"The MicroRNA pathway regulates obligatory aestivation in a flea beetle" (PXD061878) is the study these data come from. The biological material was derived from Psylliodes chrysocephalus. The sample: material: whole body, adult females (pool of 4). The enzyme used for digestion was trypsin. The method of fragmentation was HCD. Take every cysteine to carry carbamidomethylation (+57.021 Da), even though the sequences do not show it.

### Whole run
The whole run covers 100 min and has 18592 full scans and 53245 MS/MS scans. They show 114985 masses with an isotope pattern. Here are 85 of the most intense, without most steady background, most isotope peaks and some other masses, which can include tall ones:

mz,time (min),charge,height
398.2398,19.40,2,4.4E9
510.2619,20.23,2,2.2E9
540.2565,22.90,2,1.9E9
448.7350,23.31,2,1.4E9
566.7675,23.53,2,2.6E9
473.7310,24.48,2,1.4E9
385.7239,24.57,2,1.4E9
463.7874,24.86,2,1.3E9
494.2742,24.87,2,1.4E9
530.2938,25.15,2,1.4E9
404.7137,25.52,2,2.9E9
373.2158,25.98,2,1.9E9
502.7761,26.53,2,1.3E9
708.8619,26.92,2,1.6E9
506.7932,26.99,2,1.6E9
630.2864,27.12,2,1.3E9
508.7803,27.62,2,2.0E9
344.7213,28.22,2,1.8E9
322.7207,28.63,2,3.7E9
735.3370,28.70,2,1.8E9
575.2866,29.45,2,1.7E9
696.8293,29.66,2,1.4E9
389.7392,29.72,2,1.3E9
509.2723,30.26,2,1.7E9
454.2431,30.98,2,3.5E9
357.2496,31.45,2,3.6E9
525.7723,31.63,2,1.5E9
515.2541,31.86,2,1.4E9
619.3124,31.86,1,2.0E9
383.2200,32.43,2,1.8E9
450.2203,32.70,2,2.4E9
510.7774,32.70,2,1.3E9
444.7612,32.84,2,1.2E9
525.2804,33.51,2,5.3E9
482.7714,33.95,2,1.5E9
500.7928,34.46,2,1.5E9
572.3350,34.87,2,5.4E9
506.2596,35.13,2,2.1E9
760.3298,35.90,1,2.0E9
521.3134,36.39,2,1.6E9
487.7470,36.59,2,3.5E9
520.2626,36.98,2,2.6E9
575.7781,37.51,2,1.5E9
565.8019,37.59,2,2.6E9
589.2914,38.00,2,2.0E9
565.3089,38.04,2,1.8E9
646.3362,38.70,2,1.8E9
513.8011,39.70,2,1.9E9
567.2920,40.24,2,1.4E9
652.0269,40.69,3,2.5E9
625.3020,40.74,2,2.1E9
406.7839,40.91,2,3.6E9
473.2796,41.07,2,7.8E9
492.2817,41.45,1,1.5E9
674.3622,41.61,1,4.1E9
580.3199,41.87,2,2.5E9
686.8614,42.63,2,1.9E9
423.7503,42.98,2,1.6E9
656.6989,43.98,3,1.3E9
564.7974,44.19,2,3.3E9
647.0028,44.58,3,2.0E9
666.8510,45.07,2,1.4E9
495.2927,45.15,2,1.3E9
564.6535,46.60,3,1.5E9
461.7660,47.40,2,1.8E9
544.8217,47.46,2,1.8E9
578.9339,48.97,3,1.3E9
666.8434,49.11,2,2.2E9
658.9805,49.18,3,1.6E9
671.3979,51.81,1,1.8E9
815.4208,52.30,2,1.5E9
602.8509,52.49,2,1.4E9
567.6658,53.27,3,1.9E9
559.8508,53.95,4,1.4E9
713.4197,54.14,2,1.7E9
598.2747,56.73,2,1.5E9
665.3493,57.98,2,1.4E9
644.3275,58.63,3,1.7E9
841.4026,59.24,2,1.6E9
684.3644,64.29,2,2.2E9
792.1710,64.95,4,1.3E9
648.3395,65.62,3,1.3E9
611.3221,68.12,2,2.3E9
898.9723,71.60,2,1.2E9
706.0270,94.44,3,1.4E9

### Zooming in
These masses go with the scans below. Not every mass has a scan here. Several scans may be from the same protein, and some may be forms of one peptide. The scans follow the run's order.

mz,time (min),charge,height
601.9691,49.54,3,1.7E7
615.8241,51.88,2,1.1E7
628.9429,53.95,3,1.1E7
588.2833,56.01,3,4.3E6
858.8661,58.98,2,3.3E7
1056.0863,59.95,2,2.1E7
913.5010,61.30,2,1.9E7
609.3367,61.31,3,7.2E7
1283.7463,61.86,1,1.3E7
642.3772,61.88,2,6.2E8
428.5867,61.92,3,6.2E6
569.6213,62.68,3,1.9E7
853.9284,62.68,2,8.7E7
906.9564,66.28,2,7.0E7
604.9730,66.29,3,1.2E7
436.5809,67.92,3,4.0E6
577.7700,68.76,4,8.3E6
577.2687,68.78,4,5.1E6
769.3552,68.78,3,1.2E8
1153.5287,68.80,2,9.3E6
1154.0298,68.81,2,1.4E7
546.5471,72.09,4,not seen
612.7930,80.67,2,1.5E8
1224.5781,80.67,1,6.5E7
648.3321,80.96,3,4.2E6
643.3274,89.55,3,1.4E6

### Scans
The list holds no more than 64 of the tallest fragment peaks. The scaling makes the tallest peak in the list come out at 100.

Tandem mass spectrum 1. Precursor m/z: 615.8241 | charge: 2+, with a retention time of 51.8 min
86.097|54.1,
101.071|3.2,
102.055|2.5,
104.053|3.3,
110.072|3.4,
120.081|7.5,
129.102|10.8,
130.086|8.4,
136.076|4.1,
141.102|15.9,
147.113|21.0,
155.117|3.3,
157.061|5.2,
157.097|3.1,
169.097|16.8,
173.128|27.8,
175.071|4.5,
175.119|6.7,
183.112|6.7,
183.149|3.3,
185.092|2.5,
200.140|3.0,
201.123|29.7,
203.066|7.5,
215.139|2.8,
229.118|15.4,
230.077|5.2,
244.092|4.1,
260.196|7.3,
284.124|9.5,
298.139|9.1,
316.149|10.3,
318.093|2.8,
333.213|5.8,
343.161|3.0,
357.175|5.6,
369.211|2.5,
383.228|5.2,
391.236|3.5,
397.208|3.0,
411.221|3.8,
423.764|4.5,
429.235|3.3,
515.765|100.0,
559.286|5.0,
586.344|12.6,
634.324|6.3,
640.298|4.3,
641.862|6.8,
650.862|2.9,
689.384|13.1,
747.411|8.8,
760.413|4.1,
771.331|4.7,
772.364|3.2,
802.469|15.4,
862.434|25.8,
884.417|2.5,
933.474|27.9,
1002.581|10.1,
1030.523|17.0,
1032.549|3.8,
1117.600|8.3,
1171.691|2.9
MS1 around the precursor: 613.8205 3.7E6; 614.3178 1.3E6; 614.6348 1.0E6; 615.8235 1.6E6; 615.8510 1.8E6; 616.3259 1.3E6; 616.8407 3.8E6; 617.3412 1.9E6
Leading candidate: LSPADLNEMIK
Conf.: confident, 99%
Protein: EF-hand domain-containing protein (PSYICH_LOCUS10773, A0A9P0D503)
Peak labels: {"Imm-L/I": 86.097, "Imm-E": 102.055, "Imm-M": 104.053, "y(1)-H2O": 129.102, "y(1)-NH3": 130.086, "internal PA-CO": 141.102, "y(1)": 147.113, "internal SP-CO": 157.097, "internal PA": 169.097, "a(2)": 173.128, "b(2)-H2O": 183.112, "internal SP": 185.092, "b(2)": 201.123, "internal DL": 229.118, "internal NE": 244.092, "y(2)": 260.196, "internal PAD": 284.124, "internal DLN": 343.161, "internal LNE": 357.175, "b(4)": 369.211, "y(3)": 391.236, "internal PADL": 397.208, "y(9)^2": 515.765, "y(10)^2": 559.286, "y(5)": 634.324, "internal PADLNE": 640.298, "y(6)": 747.411, "y(7)": 862.434, "y(8)": 933.474, "y(9)": 1030.523}

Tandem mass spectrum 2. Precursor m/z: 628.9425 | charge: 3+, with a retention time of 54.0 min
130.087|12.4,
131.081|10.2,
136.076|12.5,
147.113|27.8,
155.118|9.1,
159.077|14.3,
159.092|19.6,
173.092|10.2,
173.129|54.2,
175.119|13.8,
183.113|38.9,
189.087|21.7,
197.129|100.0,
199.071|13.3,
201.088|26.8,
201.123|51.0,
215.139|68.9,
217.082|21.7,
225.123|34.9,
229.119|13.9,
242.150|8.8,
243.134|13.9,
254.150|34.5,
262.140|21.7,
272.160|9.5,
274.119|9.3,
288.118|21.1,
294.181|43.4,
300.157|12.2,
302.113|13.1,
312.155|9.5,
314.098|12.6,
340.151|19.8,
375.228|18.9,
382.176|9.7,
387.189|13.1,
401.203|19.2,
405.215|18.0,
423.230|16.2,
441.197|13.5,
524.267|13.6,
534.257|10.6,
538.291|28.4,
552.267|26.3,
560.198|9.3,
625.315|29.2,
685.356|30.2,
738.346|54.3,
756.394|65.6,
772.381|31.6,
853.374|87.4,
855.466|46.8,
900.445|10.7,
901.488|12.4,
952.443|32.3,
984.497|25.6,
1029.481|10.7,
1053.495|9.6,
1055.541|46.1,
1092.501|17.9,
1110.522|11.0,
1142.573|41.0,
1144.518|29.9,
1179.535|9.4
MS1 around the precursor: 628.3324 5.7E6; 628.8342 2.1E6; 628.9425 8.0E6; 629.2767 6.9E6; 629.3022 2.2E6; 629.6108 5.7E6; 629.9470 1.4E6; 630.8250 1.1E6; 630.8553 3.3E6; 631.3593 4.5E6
Leading candidate: EIDTDNSGTVDWEEFK
Conf.: confident, 99%
Protein: EF-hand domain-containing protein (PSYICH_LOCUS10773, A0A9P0D503)
Peak labels: {"y(1)-NH3": 130.087, "y(1)": 147.113, "Imm-W": 159.092, "a(2)": 215.139, "b(2)-H2O": 225.123, "b(2)": 243.134, "y(2)": 294.181, "b(3)-H2O": 340.151, "y(3)-H2O": 405.215, "b(4)-H2O": 441.197, "y(4)-H2O": 534.257, "y(4)": 552.267, "internal DWEE": 560.198, "y(5)": 738.346, "y(6)": 853.374, "y(7)": 952.443, "y(8)": 1053.495, "y(9)-H2O": 1092.501, "y(9)": 1110.522, "y(10)-H2O": 1179.535}
Probably mixed in: LSAEVAFYLDK, charge 2, m/z 628.33; its peaks: b(2) 201.123, y(2) 262.140, b(3) 272.160, b(4) 401.203, y(4) 538.291, y(5) 685.356, y(6) 756.394, y(7) 855.466, y(9) 1055.541, y(10) 1142.573

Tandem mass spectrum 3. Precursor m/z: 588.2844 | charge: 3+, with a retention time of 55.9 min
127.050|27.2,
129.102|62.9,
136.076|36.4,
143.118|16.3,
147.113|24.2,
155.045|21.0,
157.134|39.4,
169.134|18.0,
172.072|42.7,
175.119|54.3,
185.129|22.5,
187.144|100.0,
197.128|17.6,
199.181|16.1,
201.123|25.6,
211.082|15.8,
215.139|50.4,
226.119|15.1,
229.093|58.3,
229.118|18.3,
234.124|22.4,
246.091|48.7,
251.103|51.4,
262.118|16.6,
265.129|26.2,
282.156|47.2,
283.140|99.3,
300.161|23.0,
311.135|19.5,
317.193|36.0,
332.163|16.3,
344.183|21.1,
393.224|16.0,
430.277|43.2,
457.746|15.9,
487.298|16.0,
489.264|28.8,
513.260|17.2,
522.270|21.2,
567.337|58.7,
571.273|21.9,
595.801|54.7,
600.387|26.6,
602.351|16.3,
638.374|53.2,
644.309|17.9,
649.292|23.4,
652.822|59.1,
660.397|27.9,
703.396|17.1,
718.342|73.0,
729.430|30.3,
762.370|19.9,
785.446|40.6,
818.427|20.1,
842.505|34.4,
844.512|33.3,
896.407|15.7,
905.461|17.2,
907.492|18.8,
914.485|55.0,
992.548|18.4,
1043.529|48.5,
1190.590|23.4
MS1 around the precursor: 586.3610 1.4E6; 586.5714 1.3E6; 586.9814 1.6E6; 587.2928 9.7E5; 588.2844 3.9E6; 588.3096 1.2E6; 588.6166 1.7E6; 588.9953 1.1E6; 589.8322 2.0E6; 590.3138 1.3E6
Leading candidate: GNGVMNFEEFAHLAAR
Conf.: confident, 99%
Protein: EF-hand domain-containing protein (PSYICH_LOCUS10773, A0A9P0D503)
Peak labels: {"b(2)-NH3": 155.045, "internal LA-CO": 157.134, "b(2)": 172.072, "y(1)": 175.119, "internal LA": 185.129, "b(3)-H2O": 211.082, "b(3)": 229.093, "internal NF-CO": 234.124, "internal MN": 246.091, "internal NF": 262.118, "b(4)-NH3": 311.135, "y(3)": 317.193, "y(7)^2": 393.224, "y(4)": 430.277, "y(8)^2": 457.746, "y(9)-H2O^2": 513.260, "y(9)^2": 522.270, "y(5)": 567.337, "y(10)^2": 595.801, "y(6)": 638.374, "y(11)-NH3^2": 644.309, "y(11)^2": 652.822, "y(12)^2": 718.342, "y(7)": 785.446, "y(8)": 914.485, "y(9)": 1043.529, "y(10)": 1190.590}

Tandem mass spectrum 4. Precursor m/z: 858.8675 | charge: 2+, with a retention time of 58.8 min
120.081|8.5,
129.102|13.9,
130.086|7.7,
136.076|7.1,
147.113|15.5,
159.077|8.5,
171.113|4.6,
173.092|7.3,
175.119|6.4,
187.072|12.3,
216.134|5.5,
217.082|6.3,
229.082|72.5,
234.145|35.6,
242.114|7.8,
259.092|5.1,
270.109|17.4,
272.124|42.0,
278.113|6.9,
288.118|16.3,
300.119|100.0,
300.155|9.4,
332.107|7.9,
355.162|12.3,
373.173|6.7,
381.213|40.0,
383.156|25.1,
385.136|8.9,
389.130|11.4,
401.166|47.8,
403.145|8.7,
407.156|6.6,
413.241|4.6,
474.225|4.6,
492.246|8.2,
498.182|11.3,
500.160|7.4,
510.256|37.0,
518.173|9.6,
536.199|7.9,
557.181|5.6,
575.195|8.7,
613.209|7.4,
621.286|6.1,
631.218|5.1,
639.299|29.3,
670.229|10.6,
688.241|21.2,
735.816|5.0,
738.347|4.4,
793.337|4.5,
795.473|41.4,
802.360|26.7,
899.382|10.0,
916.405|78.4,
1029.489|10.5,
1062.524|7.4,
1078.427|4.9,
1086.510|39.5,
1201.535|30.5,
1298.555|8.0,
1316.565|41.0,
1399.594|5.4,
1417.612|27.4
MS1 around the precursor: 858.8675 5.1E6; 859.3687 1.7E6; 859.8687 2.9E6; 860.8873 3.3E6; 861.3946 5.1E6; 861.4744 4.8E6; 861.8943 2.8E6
Leading candidate: [+42.0106]-ADATDDGINYEEFSK
Conf.: confident, 99%
Protein: EF-hand domain-containing protein (PSYICH_LOCUS10773, A0A9P0D503)
Peak labels: {"Imm-F": 120.081, "y(1)-H2O": 129.102, "y(1)-NH3": 130.086, "Imm-Y": 136.076, "y(1)": 147.113, "internal DA-CO": 159.077, "internal GI": 171.113, "internal AT": 173.092, "internal DA": 187.072, "y(2)-H2O": 216.134, "internal TD": 217.082, "b(2)": 229.082, "y(2)": 234.145, "internal EE": 259.092, "internal DAT-H2O": 270.109, "a(3)": 272.124, "internal NY": 278.113, "internal DAT": 288.118, "b(3)": 300.119, "internal TDD": 332.107, "a(4)": 373.173, "y(3)": 381.213, "b(4)-H2O": 383.156, "internal TDDG": 389.130, "b(4)": 401.166, "internal DATD": 403.145, "internal NYE": 407.156, "y(4)-H2O": 492.246, "b(5)-H2O": 498.182, "y(4)": 510.256, "internal NYEE": 536.199, "b(6)-H2O": 613.209, "y(5)-H2O": 621.286, "b(6)": 631.218, "y(5)": 639.299, "b(7)-H2O": 670.229, "b(7)": 688.241, "y(13)-H2O^2": 735.816, "y(14)-H2O^2": 793.337, "y(6)": 802.360, "y(7)-NH3": 899.382, "y(7)": 916.405, "y(8)": 1029.489, "b(10)": 1078.427, "y(9)": 1086.510, "y(10)": 1201.535, "y(11)-H2O": 1298.555, "y(11)": 1316.565, "y(12)-H2O": 1399.594, "y(12)": 1417.612}

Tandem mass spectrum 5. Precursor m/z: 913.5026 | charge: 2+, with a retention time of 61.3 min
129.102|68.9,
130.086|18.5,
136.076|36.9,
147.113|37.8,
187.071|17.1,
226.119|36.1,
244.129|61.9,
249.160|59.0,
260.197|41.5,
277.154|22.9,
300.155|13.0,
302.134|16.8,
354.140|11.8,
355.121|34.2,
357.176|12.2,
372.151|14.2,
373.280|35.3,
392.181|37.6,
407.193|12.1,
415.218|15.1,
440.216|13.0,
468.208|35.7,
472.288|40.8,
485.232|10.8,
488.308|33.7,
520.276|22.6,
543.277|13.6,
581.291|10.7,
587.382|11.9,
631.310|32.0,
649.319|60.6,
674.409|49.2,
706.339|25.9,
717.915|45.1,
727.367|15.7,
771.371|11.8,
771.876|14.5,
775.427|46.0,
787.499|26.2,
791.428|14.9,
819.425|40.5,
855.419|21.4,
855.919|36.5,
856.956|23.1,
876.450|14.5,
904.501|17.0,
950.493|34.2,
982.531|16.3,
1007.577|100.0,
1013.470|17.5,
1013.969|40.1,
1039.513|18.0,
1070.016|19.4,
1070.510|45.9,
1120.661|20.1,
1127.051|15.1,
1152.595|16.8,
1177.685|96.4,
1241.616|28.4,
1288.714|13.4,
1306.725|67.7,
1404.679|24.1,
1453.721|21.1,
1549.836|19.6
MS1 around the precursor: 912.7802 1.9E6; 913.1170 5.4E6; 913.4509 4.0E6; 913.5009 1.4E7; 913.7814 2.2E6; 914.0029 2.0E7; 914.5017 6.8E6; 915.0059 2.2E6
Leading candidate: LYDKEGLGYISVDLLK
Conf.: confident, 99%
Protein: EF-hand domain-containing protein (PSYICH_LOCUS10773, A0A9P0D503)
Peak labels: {"y(1)-H2O": 129.102, "y(1)-NH3": 130.086, "Imm-Y": 136.076, "y(1)": 147.113, "internal EG": 187.071, "internal DK": 244.129, "a(2)": 249.160, "y(2)": 260.197, "b(2)": 277.154, "internal EGL": 300.155, "internal SVD": 302.134, "internal EGLG": 357.176, "y(3)": 373.280, "b(3)": 392.181, "internal YDK": 407.193, "internal ISVD": 415.218, "y(4)": 488.308, "b(4)": 520.276, "y(5)": 587.382, "b(5)-H2O": 631.310, "b(5)": 649.319, "y(6)": 674.409, "b(6)": 706.339, "y(13)^2": 717.915, "b(13)^2": 727.367, "y(14)^2": 775.427, "y(7)": 787.499, "a(7)": 791.428, "b(7)": 819.425, "y(15)^2": 856.956, "b(8)": 876.450, "precursor-H2O^2": 904.501, "y(9)": 1007.577, "b(9)": 1039.513, "y(10)": 1120.661, "b(10)": 1152.595, "y(11)": 1177.685, "y(12)-H2O": 1288.714, "y(12)": 1306.725, "b(13)": 1453.721, "y(14)": 1549.836}

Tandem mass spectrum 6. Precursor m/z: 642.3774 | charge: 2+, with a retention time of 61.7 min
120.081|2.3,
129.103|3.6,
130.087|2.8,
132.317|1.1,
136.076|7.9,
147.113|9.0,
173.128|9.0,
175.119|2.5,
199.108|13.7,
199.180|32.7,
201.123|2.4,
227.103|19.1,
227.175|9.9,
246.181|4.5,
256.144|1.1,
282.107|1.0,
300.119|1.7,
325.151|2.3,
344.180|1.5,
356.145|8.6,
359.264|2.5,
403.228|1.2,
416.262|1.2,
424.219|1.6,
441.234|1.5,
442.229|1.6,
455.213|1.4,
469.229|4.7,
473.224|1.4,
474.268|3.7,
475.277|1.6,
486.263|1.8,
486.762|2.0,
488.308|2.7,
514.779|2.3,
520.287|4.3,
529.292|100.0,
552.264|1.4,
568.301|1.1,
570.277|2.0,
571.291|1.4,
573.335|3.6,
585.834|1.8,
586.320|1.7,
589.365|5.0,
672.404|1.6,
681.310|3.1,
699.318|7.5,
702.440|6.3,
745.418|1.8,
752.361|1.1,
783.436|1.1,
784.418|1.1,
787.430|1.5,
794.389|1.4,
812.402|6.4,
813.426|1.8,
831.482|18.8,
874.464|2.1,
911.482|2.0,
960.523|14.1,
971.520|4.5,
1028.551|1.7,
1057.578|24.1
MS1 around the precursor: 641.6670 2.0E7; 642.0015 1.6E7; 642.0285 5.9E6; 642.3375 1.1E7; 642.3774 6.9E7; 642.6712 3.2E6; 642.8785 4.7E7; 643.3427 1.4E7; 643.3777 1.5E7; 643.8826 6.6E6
Leading candidate: LLPEELTEIVK
Conf.: confident, 99%
Protein: EF-hand domain-containing protein (PSYICH_LOCUS10773, A0A9P0D503)
Peak labels: {"y(1)-H2O": 129.103, "y(1)-NH3": 130.087, "y(1)": 147.113, "internal PE-CO": 199.108, "a(2)": 199.180, "internal PE": 227.103, "b(2)": 227.175, "y(2)": 246.181, "internal ELT": 344.180, "internal PEE": 356.145, "y(3)": 359.264, "internal LPEE": 469.229, "internal EELT": 473.224, "y(4)": 488.308, "y(9)-H2O^2": 520.287, "y(9)^2": 529.292, "internal PEELT": 570.277, "y(10)^2": 585.834, "internal PEELTE": 699.318, "y(6)": 702.440, "y(7)": 831.482, "y(8)": 960.523, "y(9)": 1057.578}
Probably mixed in: SIPGSTVFYPSDVVAVER, charge 3, m/z 641.67; its peaks: y(1) 175.119, b(2) 201.123, y(3) 403.228, b(5) 442.229, y(4) 474.268, y(5) 573.335, y(6) 672.404, y(7) 787.430, y(8) 874.464, y(9) 971.520

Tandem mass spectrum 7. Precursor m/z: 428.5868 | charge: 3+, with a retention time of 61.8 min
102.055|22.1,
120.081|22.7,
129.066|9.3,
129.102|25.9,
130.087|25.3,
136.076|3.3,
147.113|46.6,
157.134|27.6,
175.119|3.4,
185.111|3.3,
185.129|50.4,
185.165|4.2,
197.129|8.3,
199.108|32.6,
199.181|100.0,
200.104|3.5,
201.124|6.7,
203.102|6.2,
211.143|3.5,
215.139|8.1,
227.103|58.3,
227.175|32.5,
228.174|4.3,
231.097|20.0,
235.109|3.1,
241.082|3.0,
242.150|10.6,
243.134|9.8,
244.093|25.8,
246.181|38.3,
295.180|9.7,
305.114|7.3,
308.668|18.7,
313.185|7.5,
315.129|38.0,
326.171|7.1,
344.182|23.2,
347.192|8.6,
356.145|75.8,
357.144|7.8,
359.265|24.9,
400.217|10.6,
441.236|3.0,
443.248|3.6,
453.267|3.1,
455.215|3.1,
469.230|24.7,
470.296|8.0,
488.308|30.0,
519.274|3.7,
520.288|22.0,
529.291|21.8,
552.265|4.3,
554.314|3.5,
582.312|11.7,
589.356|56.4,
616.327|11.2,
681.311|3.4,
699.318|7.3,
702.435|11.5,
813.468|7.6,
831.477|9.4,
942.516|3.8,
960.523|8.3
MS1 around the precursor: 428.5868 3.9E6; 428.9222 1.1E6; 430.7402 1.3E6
The same neutral mass as scan 6, in a different charge state and at about the same time. Recurring here: that scan's y(1), y(2), y(3), y(4), y(6), y(7), y(8) and y(9)^2.
Leading candidate: LLPEELTEIVK
Conf.: confident, 99%
Protein: EF-hand domain-containing protein (PSYICH_LOCUS10773, A0A9P0D503)
Peak labels: {"Imm-E": 102.055, "y(1)-H2O": 129.102, "y(1)-NH3": 130.087, "y(1)": 147.113, "internal LT-H2O": 197.129, "internal PE-CO": 199.108, "a(2)": 199.181, "internal TE-CO": 203.102, "internal LP": 211.143, "internal LT": 215.139, "internal PE": 227.103, "b(2)": 227.175, "internal TE": 231.097, "internal EL": 243.134, "y(2)": 246.181, "y(5)^2": 295.180, "internal ELT-H2O": 326.171, "internal ELT": 344.182, "internal PEE": 356.145, "y(3)": 359.265, "internal TEIV": 443.248, "b(4)": 453.267, "internal LPEE": 469.230, "y(4)-H2O": 470.296, "y(4)": 488.308, "y(9)-H2O^2": 520.288, "y(9)^2": 529.291, "a(5)": 554.314, "b(5)": 582.312, "y(5)": 589.356, "internal PEELTE": 699.318, "y(6)": 702.435, "y(7)-H2O": 813.468, "y(7)": 831.477, "y(8)-H2O": 942.516, "y(8)": 960.523}

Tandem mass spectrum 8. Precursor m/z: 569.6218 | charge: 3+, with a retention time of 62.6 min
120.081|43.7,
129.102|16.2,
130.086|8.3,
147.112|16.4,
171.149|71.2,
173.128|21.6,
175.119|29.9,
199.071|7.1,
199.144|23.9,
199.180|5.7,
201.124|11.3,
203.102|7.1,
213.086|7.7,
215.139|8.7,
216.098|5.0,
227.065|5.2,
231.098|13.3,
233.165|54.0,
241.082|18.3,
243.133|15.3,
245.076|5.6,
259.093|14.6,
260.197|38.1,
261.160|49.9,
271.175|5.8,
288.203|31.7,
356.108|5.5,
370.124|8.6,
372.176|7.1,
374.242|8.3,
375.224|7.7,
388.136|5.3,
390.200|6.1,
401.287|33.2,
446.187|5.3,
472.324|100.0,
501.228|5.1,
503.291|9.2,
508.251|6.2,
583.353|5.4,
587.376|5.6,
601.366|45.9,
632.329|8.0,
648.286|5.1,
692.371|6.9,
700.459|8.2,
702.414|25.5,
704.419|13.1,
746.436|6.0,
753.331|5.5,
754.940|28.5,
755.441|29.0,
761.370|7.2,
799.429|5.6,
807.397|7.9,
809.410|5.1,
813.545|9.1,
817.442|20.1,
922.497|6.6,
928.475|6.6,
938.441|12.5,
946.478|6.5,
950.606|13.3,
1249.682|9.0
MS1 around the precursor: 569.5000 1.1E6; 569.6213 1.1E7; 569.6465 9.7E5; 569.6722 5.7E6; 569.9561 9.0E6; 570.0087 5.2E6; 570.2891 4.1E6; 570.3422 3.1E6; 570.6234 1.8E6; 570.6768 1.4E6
Leading candidate: FLIEEEEDTEAILR
Conf.: confident, 99%
Protein: EF-hand domain-containing protein (PSYICH_LOCUS10773, A0A9P0D503)
Peak labels: {"Imm-F": 120.081, "y(1)": 175.119, "internal TE-CO": 203.102, "internal TE-H2O": 213.086, "internal IE-CO": 215.139, "internal ED-H2O": 227.065, "internal TE": 231.098, "a(2)": 233.165, "internal EE-H2O": 241.082, "internal IE": 243.133, "internal ED": 245.076, "internal EE": 259.093, "b(2)": 261.160, "y(2)-NH3": 271.175, "y(2)": 288.203, "internal EEE-H2O": 370.124, "internal IEE": 372.176, "b(3)": 374.242, "internal EEE": 388.136, "y(3)": 401.287, "y(4)": 472.324, "b(4)": 503.291, "y(5)-H2O": 583.353, "y(5)": 601.366, "b(5)": 632.329, "y(6)": 702.414, "b(6)": 761.370, "y(7)-H2O": 799.429, "y(7)": 817.442, "y(8)-H2O": 928.475, "y(8)": 946.478}
Probably mixed in: VVTGGTELHLLLVDLK, charge 3, m/z 569.67; its peaks: y(1) 147.112, b(2) 199.144, y(2) 260.197, y(3) 375.224, y(5) 587.376, y(6) 700.459, y(7) 813.545, y(8) 950.606

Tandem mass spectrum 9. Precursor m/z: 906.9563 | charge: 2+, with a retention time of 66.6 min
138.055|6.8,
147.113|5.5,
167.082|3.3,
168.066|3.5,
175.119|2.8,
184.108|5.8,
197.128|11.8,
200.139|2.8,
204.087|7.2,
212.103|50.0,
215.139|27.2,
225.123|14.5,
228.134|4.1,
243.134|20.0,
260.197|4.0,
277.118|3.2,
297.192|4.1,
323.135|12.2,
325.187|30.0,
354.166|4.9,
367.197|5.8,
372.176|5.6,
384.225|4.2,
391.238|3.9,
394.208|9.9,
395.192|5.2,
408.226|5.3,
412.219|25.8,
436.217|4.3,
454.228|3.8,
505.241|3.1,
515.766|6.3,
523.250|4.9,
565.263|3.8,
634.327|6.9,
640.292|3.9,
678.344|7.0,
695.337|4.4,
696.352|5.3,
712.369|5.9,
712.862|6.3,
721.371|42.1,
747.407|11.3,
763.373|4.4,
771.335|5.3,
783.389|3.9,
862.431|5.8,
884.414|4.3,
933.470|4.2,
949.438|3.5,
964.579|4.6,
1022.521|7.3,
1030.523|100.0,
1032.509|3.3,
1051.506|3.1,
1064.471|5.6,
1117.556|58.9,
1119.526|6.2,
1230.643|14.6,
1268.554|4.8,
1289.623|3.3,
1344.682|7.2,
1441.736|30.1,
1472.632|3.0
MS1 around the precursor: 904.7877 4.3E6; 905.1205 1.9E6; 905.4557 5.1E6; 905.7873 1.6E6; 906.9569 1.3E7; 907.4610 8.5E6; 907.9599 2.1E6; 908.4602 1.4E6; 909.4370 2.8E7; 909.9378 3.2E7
Relative to scan 1, this peptide measures about 582.26 Da heavier. Shared peaks include scan 1's y(2), y(3), y(5), y(6), y(7), y(8), y(9) and y(9)^2. Moved by the same mass: that scan's b(2) to 783.389 (b(7) here).
Leading candidate: ELEPNLSPADLNEMIK
Conf.: confident, 99%
Protein: EF-hand domain-containing protein (PSYICH_LOCUS10773, A0A9P0D503)
Peak labels: {"y(1)": 147.113, "internal PN-CO": 184.108, "internal NL-CO": 200.139, "internal PN": 212.103, "a(2)": 215.139, "b(2)-H2O": 225.123, "internal NL": 228.134, "b(2)": 243.134, "y(2)": 260.197, "internal PNL": 325.187, "b(3)-H2O": 354.166, "b(3)": 372.176, "y(3)": 391.238, "internal PNLS": 412.219, "internal LEPN": 454.228, "y(9)^2": 515.766, "b(5)-H2O": 565.263, "y(5)": 634.327, "internal PADLNE": 640.292, "b(6)-H2O": 678.344, "b(6)": 696.352, "y(13)-H2O^2": 712.369, "y(13)-NH3^2": 712.862, "y(13)^2": 721.371, "y(6)": 747.407, "b(7)": 783.389, "y(7)": 862.431, "y(8)": 933.470, "y(9)": 1030.523, "y(10)": 1117.556, "y(11)": 1230.643, "y(12)": 1344.682, "y(13)": 1441.736}

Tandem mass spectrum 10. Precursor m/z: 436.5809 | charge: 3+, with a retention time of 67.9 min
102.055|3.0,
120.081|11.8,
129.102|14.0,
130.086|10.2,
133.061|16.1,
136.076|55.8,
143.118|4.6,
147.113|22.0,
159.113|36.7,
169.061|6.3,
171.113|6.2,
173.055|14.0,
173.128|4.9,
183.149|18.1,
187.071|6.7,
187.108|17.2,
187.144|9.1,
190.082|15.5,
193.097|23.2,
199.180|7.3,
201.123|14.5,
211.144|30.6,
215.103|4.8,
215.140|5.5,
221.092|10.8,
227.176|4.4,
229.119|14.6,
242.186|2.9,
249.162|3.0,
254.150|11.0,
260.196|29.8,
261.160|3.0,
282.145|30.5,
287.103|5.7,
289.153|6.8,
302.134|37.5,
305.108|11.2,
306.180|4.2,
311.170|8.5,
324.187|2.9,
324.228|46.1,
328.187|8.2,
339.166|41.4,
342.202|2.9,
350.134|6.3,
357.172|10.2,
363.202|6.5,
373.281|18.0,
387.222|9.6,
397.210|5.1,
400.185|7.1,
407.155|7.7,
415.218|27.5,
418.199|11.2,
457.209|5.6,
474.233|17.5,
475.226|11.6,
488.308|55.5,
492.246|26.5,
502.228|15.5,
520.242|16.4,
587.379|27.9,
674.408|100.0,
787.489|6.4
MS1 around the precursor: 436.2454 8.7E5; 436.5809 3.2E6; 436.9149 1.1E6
Leading candidate: EGLGYISVDLLK selected as M+1
Conf.: confident, 99%
Protein: EF-hand domain-containing protein (PSYICH_LOCUS10773, A0A9P0D503)
Peak labels: {"a(1)": 102.055, "y(1)-H2O": 129.102, "y(1)-NH3": 130.086, "Imm-Y": 136.076, "internal GL-CO": 143.118, "y(1)": 147.113, "internal SV-CO": 159.113, "b(2)-H2O": 169.061, "internal GL": 171.113, "internal IS-CO": 173.128, "b(2)": 187.071, "internal SV": 187.108, "y(3)^2": 187.144, "internal GY-CO": 193.097, "internal LL-CO": 199.180, "internal IS": 201.123, "internal VD": 215.103, "internal GY": 221.092, "internal LL": 227.176, "internal DL": 229.119, "y(2)-H2O": 242.186, "y(2)": 260.196, "b(3)-H2O": 282.145, "internal SVD": 302.134, "internal VDL": 328.187, "b(4)-H2O": 339.166, "internal DLL": 342.202, "y(3)": 373.281, "internal ISVD": 415.218, "y(4)": 488.308, "a(5)": 492.246, "b(5)-H2O": 502.228, "b(5)": 520.242, "y(5)": 587.379, "y(6)": 674.408, "y(7)": 787.489}

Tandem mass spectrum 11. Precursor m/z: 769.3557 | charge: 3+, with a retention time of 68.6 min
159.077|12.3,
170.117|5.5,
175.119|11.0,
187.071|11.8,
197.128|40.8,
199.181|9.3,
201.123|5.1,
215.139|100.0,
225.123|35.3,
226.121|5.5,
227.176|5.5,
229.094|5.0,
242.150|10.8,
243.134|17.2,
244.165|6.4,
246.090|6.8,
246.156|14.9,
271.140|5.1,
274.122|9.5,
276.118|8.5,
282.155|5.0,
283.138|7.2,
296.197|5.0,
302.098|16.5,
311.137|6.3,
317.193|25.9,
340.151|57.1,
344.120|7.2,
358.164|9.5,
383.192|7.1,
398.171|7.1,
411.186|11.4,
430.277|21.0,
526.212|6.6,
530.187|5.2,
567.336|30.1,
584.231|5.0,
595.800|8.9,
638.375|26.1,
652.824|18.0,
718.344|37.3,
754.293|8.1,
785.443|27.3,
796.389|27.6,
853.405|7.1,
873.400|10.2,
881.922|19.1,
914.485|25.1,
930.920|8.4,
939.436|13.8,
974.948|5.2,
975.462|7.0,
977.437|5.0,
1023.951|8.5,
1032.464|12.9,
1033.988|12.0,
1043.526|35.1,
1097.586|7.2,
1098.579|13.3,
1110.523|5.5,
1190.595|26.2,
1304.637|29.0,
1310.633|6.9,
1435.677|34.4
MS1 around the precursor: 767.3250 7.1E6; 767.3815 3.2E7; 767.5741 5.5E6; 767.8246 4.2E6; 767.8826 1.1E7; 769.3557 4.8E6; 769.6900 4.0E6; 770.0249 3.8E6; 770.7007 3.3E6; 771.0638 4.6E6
Against scan 3, this peptide measures about 543.21 Da heavier. Recurring here: that scan's y(6), y(7), y(8), y(9), y(10), y(10)^2, y(11)^2 and y(12)^2.
Leading candidate: EIDADGNGVMNFEEFAHLAAR
Conf.: confident, 99%
Protein: EF-hand domain-containing protein (PSYICH_LOCUS10773, A0A9P0D503)
Peak labels: {"internal DA-CO": 159.077, "y(1)": 175.119, "internal DA": 187.071, "a(2)": 215.139, "b(2)-H2O": 225.123, "internal GNG": 229.094, "b(2)": 243.134, "internal MN": 246.090, "y(2)": 246.156, "internal NGV": 271.140, "internal DAD": 302.098, "y(3)": 317.193, "b(3)-H2O": 340.151, "internal DGNG": 344.120, "b(3)": 358.164, "b(4)-H2O": 411.186, "y(4)": 430.277, "b(5)-H2O": 526.212, "y(5)": 567.336, "y(10)^2": 595.800, "y(6)": 638.375, "y(11)^2": 652.824, "y(12)^2": 718.344, "y(7)": 785.443, "y(14)^2": 796.389, "y(15)^2": 853.405, "y(16)-NH3^2": 873.400, "y(16)^2": 881.922, "y(8)": 914.485, "y(17)-NH3^2": 930.920, "y(17)^2": 939.436, "y(18)^2": 974.948, "y(19)-NH3^2": 1023.951, "y(19)^2": 1032.464, "y(9)": 1043.526, "y(10)": 1190.595, "y(11)": 1304.637, "y(12)": 1435.677}

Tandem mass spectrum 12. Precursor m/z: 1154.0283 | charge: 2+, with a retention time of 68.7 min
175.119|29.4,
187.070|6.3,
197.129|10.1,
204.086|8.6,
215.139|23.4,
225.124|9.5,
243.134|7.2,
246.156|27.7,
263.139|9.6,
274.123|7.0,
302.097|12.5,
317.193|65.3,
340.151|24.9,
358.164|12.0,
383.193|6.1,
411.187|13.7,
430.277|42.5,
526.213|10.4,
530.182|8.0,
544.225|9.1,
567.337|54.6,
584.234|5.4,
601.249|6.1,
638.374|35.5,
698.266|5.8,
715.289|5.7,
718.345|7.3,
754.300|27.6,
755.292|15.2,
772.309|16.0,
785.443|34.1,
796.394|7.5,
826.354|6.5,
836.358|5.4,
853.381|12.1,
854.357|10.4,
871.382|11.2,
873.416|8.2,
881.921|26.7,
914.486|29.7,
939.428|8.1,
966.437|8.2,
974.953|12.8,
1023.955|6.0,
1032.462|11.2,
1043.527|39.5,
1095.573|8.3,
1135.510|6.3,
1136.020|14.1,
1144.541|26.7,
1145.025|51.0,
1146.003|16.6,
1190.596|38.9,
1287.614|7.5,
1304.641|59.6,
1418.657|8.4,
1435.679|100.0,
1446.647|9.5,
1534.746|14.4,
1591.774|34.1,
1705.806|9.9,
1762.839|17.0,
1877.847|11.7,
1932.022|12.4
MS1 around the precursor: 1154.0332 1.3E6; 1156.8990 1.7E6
Leading candidate: EIDADGNGVMNFEEFAHLAAR selected as M+1
Conf.: confident, 99%
Protein: EF-hand domain-containing protein (PSYICH_LOCUS10773, A0A9P0D503)
Peak labels: {"y(1)": 175.119, "internal DA": 187.070, "a(2)": 215.139, "b(2)-H2O": 225.124, "b(2)": 243.134, "y(2)": 246.156, "internal DAD": 302.097, "y(3)": 317.193, "b(3)-H2O": 340.151, "b(3)": 358.164, "b(4)-H2O": 411.187, "y(4)": 430.277, "b(5)-H2O": 526.213, "b(5)": 544.225, "y(5)": 567.337, "b(6)": 601.249, "y(6)": 638.374, "b(7)-NH3": 698.266, "b(7)": 715.289, "y(12)^2": 718.345, "b(8)-H2O": 754.300, "b(8)-NH3": 755.292, "b(8)": 772.309, "y(7)": 785.443, "y(14)^2": 796.394, "b(9)-NH3": 854.357, "b(9)": 871.382, "y(16)-NH3^2": 873.416, "y(16)^2": 881.921, "y(8)": 914.486, "y(17)^2": 939.428, "y(18)-NH3^2": 966.437, "y(18)^2": 974.953, "y(19)-NH3^2": 1023.955, "y(19)^2": 1032.462, "y(9)": 1043.527, "precursor-NH3^2": 1145.025, "y(10)": 1190.596, "y(11)-NH3": 1287.614, "y(11)": 1304.641, "y(12)-NH3": 1418.657, "y(12)": 1435.679, "y(13)": 1534.746, "y(14)": 1591.774, "y(15)": 1705.806, "y(16)": 1762.839, "y(17)": 1877.847}

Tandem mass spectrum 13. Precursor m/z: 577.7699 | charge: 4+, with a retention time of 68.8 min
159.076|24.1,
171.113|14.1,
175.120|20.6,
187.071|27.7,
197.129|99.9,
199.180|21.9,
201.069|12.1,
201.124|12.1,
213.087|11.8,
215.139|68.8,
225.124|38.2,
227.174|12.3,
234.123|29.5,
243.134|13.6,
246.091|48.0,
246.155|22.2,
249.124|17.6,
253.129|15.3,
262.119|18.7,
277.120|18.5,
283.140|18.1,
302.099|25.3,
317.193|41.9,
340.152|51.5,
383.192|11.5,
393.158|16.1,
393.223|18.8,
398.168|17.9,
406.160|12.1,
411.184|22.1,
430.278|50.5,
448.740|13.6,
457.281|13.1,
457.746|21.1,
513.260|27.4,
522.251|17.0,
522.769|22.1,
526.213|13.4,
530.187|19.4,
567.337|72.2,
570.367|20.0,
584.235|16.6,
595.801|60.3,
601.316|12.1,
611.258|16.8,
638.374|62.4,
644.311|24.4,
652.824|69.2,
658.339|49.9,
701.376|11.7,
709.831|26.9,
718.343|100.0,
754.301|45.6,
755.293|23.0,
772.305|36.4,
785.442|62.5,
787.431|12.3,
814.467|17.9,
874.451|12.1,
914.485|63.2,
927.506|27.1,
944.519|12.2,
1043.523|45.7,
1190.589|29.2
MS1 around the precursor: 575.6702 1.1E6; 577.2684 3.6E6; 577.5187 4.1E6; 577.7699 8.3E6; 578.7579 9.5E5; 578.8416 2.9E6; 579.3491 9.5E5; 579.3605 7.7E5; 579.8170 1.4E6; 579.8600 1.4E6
Leading candidate: EIDADGNGVMNFEEFAHLAAR selected as M+2
Conf.: confident, 99%
Protein: EF-hand domain-containing protein (PSYICH_LOCUS10773, A0A9P0D503)
Peak labels: {"internal DA-CO": 159.076, "y(1)": 175.120, "internal DA": 187.071, "a(2)": 215.139, "b(2)-H2O": 225.124, "internal NF-CO": 234.123, "b(2)": 243.134, "internal MN": 246.091, "y(2)": 246.155, "internal FE-CO": 249.124, "internal NF": 262.119, "internal FE": 277.120, "internal DAD": 302.099, "y(3)": 317.193, "b(3)-H2O": 340.152, "internal MNF": 393.158, "y(7)^2": 393.223, "internal FEE": 406.160, "b(4)-H2O": 411.184, "y(4)": 430.278, "y(8)-H2O^2": 448.740, "y(8)^2": 457.746, "y(9)-H2O^2": 513.260, "b(5)-H2O": 526.213, "y(5)": 567.337, "y(10)^2": 595.801, "y(6)": 638.374, "y(11)-NH3^2": 644.311, "y(11)^2": 652.824, "y(12)-NH3^2": 709.831, "y(12)^2": 718.343, "b(8)-H2O": 754.301, "b(8)": 772.305, "y(7)": 785.442, "y(8)": 914.485, "y(9)": 1043.523, "y(10)": 1190.589}

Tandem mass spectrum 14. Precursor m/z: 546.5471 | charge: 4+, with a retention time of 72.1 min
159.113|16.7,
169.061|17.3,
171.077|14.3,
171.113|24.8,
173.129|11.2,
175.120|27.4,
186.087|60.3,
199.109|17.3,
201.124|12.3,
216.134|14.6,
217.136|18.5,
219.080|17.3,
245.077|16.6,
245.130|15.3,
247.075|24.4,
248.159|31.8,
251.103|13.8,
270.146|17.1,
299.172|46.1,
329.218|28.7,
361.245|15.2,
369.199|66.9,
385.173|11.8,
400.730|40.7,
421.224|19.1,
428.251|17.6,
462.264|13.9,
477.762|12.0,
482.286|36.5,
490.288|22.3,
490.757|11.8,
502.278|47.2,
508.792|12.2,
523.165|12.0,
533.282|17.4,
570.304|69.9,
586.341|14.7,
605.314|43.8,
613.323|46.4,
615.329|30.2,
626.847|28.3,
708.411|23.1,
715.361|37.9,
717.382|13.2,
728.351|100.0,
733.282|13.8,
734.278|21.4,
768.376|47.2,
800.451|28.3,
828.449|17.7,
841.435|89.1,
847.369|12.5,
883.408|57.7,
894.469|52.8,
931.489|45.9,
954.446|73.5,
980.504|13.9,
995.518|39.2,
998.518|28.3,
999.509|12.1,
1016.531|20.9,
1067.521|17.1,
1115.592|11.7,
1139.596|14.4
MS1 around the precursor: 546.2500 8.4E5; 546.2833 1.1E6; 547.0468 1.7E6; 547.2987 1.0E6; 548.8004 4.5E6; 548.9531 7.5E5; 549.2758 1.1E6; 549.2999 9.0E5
Leading candidate: KKEISVDMIGQILDMLGHR
Conf.: confident, 99%
Protein: EF-hand domain-containing protein (PSYICH_LOCUS10773, A0A9P0D503)
Peak labels: {"y(1)": 175.120, "internal IGQ": 299.172, "y(3)": 369.199, "b(7)^2": 400.730, "y(7)^2": 421.224, "y(8)^2": 477.762, "y(4)": 482.286, "y(14)^3": 533.282, "y(10)^2": 570.304, "y(5)": 613.323, "b(11)^2": 615.329, "y(11)^2": 626.847, "y(6)": 728.351, "b(7)": 800.451, "y(7)": 841.435, "b(8)": 931.489, "y(10)": 1139.596}

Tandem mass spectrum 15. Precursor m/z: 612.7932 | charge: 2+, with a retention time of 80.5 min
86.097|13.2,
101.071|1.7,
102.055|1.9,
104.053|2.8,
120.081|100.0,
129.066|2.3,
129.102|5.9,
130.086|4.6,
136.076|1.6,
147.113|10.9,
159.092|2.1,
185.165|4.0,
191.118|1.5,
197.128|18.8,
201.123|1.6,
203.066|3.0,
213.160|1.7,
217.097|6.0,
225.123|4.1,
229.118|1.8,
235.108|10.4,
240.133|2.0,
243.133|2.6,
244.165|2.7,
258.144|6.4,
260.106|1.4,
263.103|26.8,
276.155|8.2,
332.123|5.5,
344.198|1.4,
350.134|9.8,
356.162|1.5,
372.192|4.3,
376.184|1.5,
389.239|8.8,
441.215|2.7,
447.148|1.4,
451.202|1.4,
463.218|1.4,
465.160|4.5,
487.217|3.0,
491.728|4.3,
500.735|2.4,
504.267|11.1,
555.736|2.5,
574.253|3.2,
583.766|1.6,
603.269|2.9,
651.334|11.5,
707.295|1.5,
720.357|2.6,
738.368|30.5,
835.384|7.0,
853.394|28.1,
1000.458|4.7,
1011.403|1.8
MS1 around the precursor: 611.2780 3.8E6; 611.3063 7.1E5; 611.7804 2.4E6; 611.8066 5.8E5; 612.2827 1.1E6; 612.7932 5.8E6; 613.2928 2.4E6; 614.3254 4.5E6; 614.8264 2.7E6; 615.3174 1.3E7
Leading candidate: [-17.0265]-QIFDSFDLEK
Conf.: confident, 99%
Protein: EF-hand domain-containing protein (PSYICH_LOCUS10773, A0A9P0D503)
Peak labels: {"Imm-L/I": 86.097, "Imm-Q": 101.071, "Imm-E": 102.055, "Imm-F": 120.081, "y(1)-H2O": 129.102, "y(1)-NH3": 130.086, "y(1)": 147.113, "a(2)": 197.128, "internal DL-CO": 201.123, "internal DS": 203.066, "internal SF-H2O": 217.097, "b(2)": 225.123, "internal DL": 229.118, "internal SF": 235.108, "internal LE": 243.133, "y(2)-H2O": 258.144, "internal FD": 263.103, "y(2)": 276.155, "internal FDS-H2O": 332.123, "a(3)": 344.198, "internal FDS": 350.134, "b(3)": 372.192, "internal IFD": 376.184, "y(3)": 389.239, "internal IFDS": 463.218, "internal DSFD": 465.160, "b(4)": 487.217, "y(8)-H2O^2": 491.728, "y(8)^2": 500.735, "y(4)": 504.267, "b(5)": 574.253, "y(5)": 651.334, "y(6)-H2O": 720.357, "y(6)": 738.368, "y(7)-H2O": 835.384, "y(7)": 853.394, "y(8)": 1000.458}

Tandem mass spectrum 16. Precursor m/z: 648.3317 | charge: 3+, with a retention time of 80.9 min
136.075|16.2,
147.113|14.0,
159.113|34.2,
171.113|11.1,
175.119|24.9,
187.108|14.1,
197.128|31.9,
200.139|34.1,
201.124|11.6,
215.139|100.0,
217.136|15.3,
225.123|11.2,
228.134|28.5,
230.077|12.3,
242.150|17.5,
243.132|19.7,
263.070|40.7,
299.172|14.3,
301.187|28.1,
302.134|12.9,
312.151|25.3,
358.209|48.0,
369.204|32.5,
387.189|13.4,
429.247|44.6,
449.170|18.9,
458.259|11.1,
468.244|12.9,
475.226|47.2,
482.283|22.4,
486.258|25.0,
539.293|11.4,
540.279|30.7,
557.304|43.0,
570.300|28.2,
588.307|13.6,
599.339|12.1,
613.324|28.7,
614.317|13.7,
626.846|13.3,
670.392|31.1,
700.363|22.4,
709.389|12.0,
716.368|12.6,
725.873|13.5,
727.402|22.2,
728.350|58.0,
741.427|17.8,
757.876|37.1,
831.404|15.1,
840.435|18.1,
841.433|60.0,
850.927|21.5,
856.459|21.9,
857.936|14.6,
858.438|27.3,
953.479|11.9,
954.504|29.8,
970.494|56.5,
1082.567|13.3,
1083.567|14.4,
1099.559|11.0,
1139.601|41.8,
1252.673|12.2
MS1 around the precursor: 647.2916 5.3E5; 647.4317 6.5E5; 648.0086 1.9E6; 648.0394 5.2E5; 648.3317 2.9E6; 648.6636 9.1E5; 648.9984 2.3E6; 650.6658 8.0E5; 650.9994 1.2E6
Against scan 14, the neutral mass is about 240.19 Da lighter. Recurring here: scan 14's y(3), y(4), y(5), y(6), y(7), y(10), y(10)^2 and y(11)^2.
Leading candidate: EISVDM[+15.9949]IGQILDMLGHR
Conf.: confident, 99%
Protein: EF-hand domain-containing protein (PSYICH_LOCUS10773, A0A9P0D503)
Peak labels: {"y(1)": 175.119, "a(2)": 215.139, "b(2)-H2O": 225.123, "b(2)": 243.132, "internal SVD": 302.134, "b(3)-H2O": 312.151, "y(3)": 369.204, "internal SVDM[+15.9949]": 449.170, "y(4)": 482.283, "y(10)^2": 570.300, "y(5)": 613.324, "y(11)^2": 626.846, "y(12)^2": 700.363, "y(13)-CH4SO^2": 725.873, "y(6)": 728.350, "y(13)^2": 757.876, "y(7)": 841.433, "y(15)^2": 850.927, "y(9)": 1082.567, "y(9)+i": 1083.567, "y(10)": 1139.601, "y(11)": 1252.673}
Probably mixed in: NLADEVKDLLDQIGEGGR, charge 3, m/z 648.00; its peaks: b(2) 228.134, b(3) 299.172, y(5) 475.226, y(6) 588.307, y(7) 716.368

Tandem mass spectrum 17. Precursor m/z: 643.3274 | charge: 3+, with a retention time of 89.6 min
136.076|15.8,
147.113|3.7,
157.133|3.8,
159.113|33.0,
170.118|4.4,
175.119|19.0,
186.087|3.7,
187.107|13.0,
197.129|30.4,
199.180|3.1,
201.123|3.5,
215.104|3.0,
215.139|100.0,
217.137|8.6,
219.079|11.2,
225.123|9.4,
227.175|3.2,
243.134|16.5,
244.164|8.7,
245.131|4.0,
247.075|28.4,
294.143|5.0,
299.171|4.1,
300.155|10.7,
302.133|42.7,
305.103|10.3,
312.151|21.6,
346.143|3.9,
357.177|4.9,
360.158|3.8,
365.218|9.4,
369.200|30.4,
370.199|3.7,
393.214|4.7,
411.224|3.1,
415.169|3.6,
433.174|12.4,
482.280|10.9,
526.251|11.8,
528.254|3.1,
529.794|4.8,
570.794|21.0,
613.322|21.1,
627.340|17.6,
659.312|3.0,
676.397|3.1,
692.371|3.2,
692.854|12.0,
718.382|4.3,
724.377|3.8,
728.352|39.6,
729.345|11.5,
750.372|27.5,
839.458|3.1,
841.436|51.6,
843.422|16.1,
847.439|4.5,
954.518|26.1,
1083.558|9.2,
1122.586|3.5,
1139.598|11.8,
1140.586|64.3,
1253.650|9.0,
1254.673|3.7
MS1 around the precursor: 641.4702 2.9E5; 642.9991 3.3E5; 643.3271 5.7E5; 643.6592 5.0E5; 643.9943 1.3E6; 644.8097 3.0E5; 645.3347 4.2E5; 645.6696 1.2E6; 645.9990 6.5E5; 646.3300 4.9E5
Compared with scan 16, the neutral mass is about 15.01 Da lighter. Shared peaks include scan 16's b(2), y(1), y(3), y(4), y(5), y(6) and y(7). Shifted by that mass, divided by the ion's charge: scan 16's y(12)^2 to 692.854, y(13)^2 to 750.372, y(15)^2 to 843.422.
Leading candidate: EISVDMIGQ[+0.9840]ILDMLGHR
Conf.: confident, 99%
Protein: EF-hand domain-containing protein (PSYICH_LOCUS10773, A0A9P0D503)
Peak labels: {"internal SV-CO": 159.113, "y(1)": 175.119, "internal SV": 187.107, "internal IL-CO": 199.180, "internal IS": 201.123, "internal VD": 215.104, "a(2)": 215.139, "internal MI-CO": 217.137, "internal DM-CO": 219.079, "b(2)-H2O": 225.123, "internal IL": 227.175, "b(2)": 243.134, "internal MI": 245.131, "internal DM": 247.075, "internal IGQ[+0.9840]": 300.155, "internal SVD": 302.133, "b(3)-H2O": 312.151, "internal VDM": 346.143, "internal DMI": 360.158, "y(3)": 369.200, "b(4)-H2O": 411.224, "internal SVDM": 433.174, "y(4)": 482.280, "b(5)-H2O": 526.251, "y(10)^2": 570.794, "y(5)": 613.322, "y(11)^2": 627.340, "y(12)^2": 692.854, "y(6)": 728.352, "y(13)^2": 750.372, "y(7)": 841.436, "y(15)^2": 843.422, "y(8)": 954.518, "y(9)": 1083.558, "y(10)-H2O": 1122.586, "y(10)": 1140.586}

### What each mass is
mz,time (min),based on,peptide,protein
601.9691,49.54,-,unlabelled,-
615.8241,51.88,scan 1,LSPADLNEMIK,EF-hand domain-containing protein (A0A9P0D503)
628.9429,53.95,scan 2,EIDTDNSGTVDWEEFK,EF-hand domain-containing protein (A0A9P0D503)
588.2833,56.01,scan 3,GNGVMNFEEFAHLAAR,EF-hand domain-containing protein (A0A9P0D503)
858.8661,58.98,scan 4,[+42.0106]-ADATDDGINYEEFSK,EF-hand domain-containing protein (A0A9P0D503)
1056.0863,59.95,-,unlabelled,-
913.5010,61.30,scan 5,LYDKEGLGYISVDLLK,EF-hand domain-containing protein (A0A9P0D503)
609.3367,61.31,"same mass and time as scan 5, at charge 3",LYDKEGLGYISVDLLK,EF-hand domain-containing protein (A0A9P0D503)
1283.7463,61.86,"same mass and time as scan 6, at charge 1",LLPEELTEIVK,EF-hand domain-containing protein (A0A9P0D503)
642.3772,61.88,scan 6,LLPEELTEIVK,EF-hand domain-containing protein (A0A9P0D503)
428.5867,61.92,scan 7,LLPEELTEIVK,EF-hand domain-containing protein (A0A9P0D503)
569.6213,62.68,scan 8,FLIEEEEDTEAILR,EF-hand domain-containing protein (A0A9P0D503)
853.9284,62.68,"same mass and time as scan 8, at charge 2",FLIEEEEDTEAILR,EF-hand domain-containing protein (A0A9P0D503)
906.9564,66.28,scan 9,ELEPNLSPADLNEMIK,EF-hand domain-containing protein (A0A9P0D503)
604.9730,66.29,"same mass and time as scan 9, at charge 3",ELEPNLSPADLNEMIK,EF-hand domain-containing protein (A0A9P0D503)
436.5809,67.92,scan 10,EGLGYISVDLLK selected as M+1,EF-hand domain-containing protein (A0A9P0D503)
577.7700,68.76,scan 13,EIDADGNGVMNFEEFAHLAAR selected as M+2,EF-hand domain-containing protein (A0A9P0D503)
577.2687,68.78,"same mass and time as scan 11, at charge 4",EIDADGNGVMNFEEFAHLAAR,EF-hand domain-containing protein (A0A9P0D503)
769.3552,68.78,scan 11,EIDADGNGVMNFEEFAHLAAR,EF-hand domain-containing protein (A0A9P0D503)
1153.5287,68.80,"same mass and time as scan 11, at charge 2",EIDADGNGVMNFEEFAHLAAR,EF-hand domain-containing protein (A0A9P0D503)
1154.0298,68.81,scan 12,EIDADGNGVMNFEEFAHLAAR selected as M+1,EF-hand domain-containing protein (A0A9P0D503)
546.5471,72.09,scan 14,KKEISVDMIGQILDMLGHR,EF-hand domain-containing protein (A0A9P0D503)
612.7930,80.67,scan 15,[-17.0265]-QIFDSFDLEK,EF-hand domain-containing protein (A0A9P0D503)
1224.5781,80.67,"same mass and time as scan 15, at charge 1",[-17.0265]-QIFDSFDLEK,EF-hand domain-containing protein (A0A9P0D503)
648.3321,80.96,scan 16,EISVDM[+15.9949]IGQILDMLGHR,EF-hand domain-containing protein (A0A9P0D503)
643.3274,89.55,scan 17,EISVDMIGQ[+0.9840]ILDMLGHR,EF-hand domain-containing protein (A0A9P0D503)

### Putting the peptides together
- Scans 1, 2, 3, 4, 5, 6, 7, 8, 9, 10, 11, 12, 13, 14, 15, 16 and 17: 13 peptides of EF-hand domain-containing protein (PSYICH_LOCUS10773, A0A9P0D503). These scans cover residues 2-16, 29-103, 111-126 and 131-162 of its 167 residues.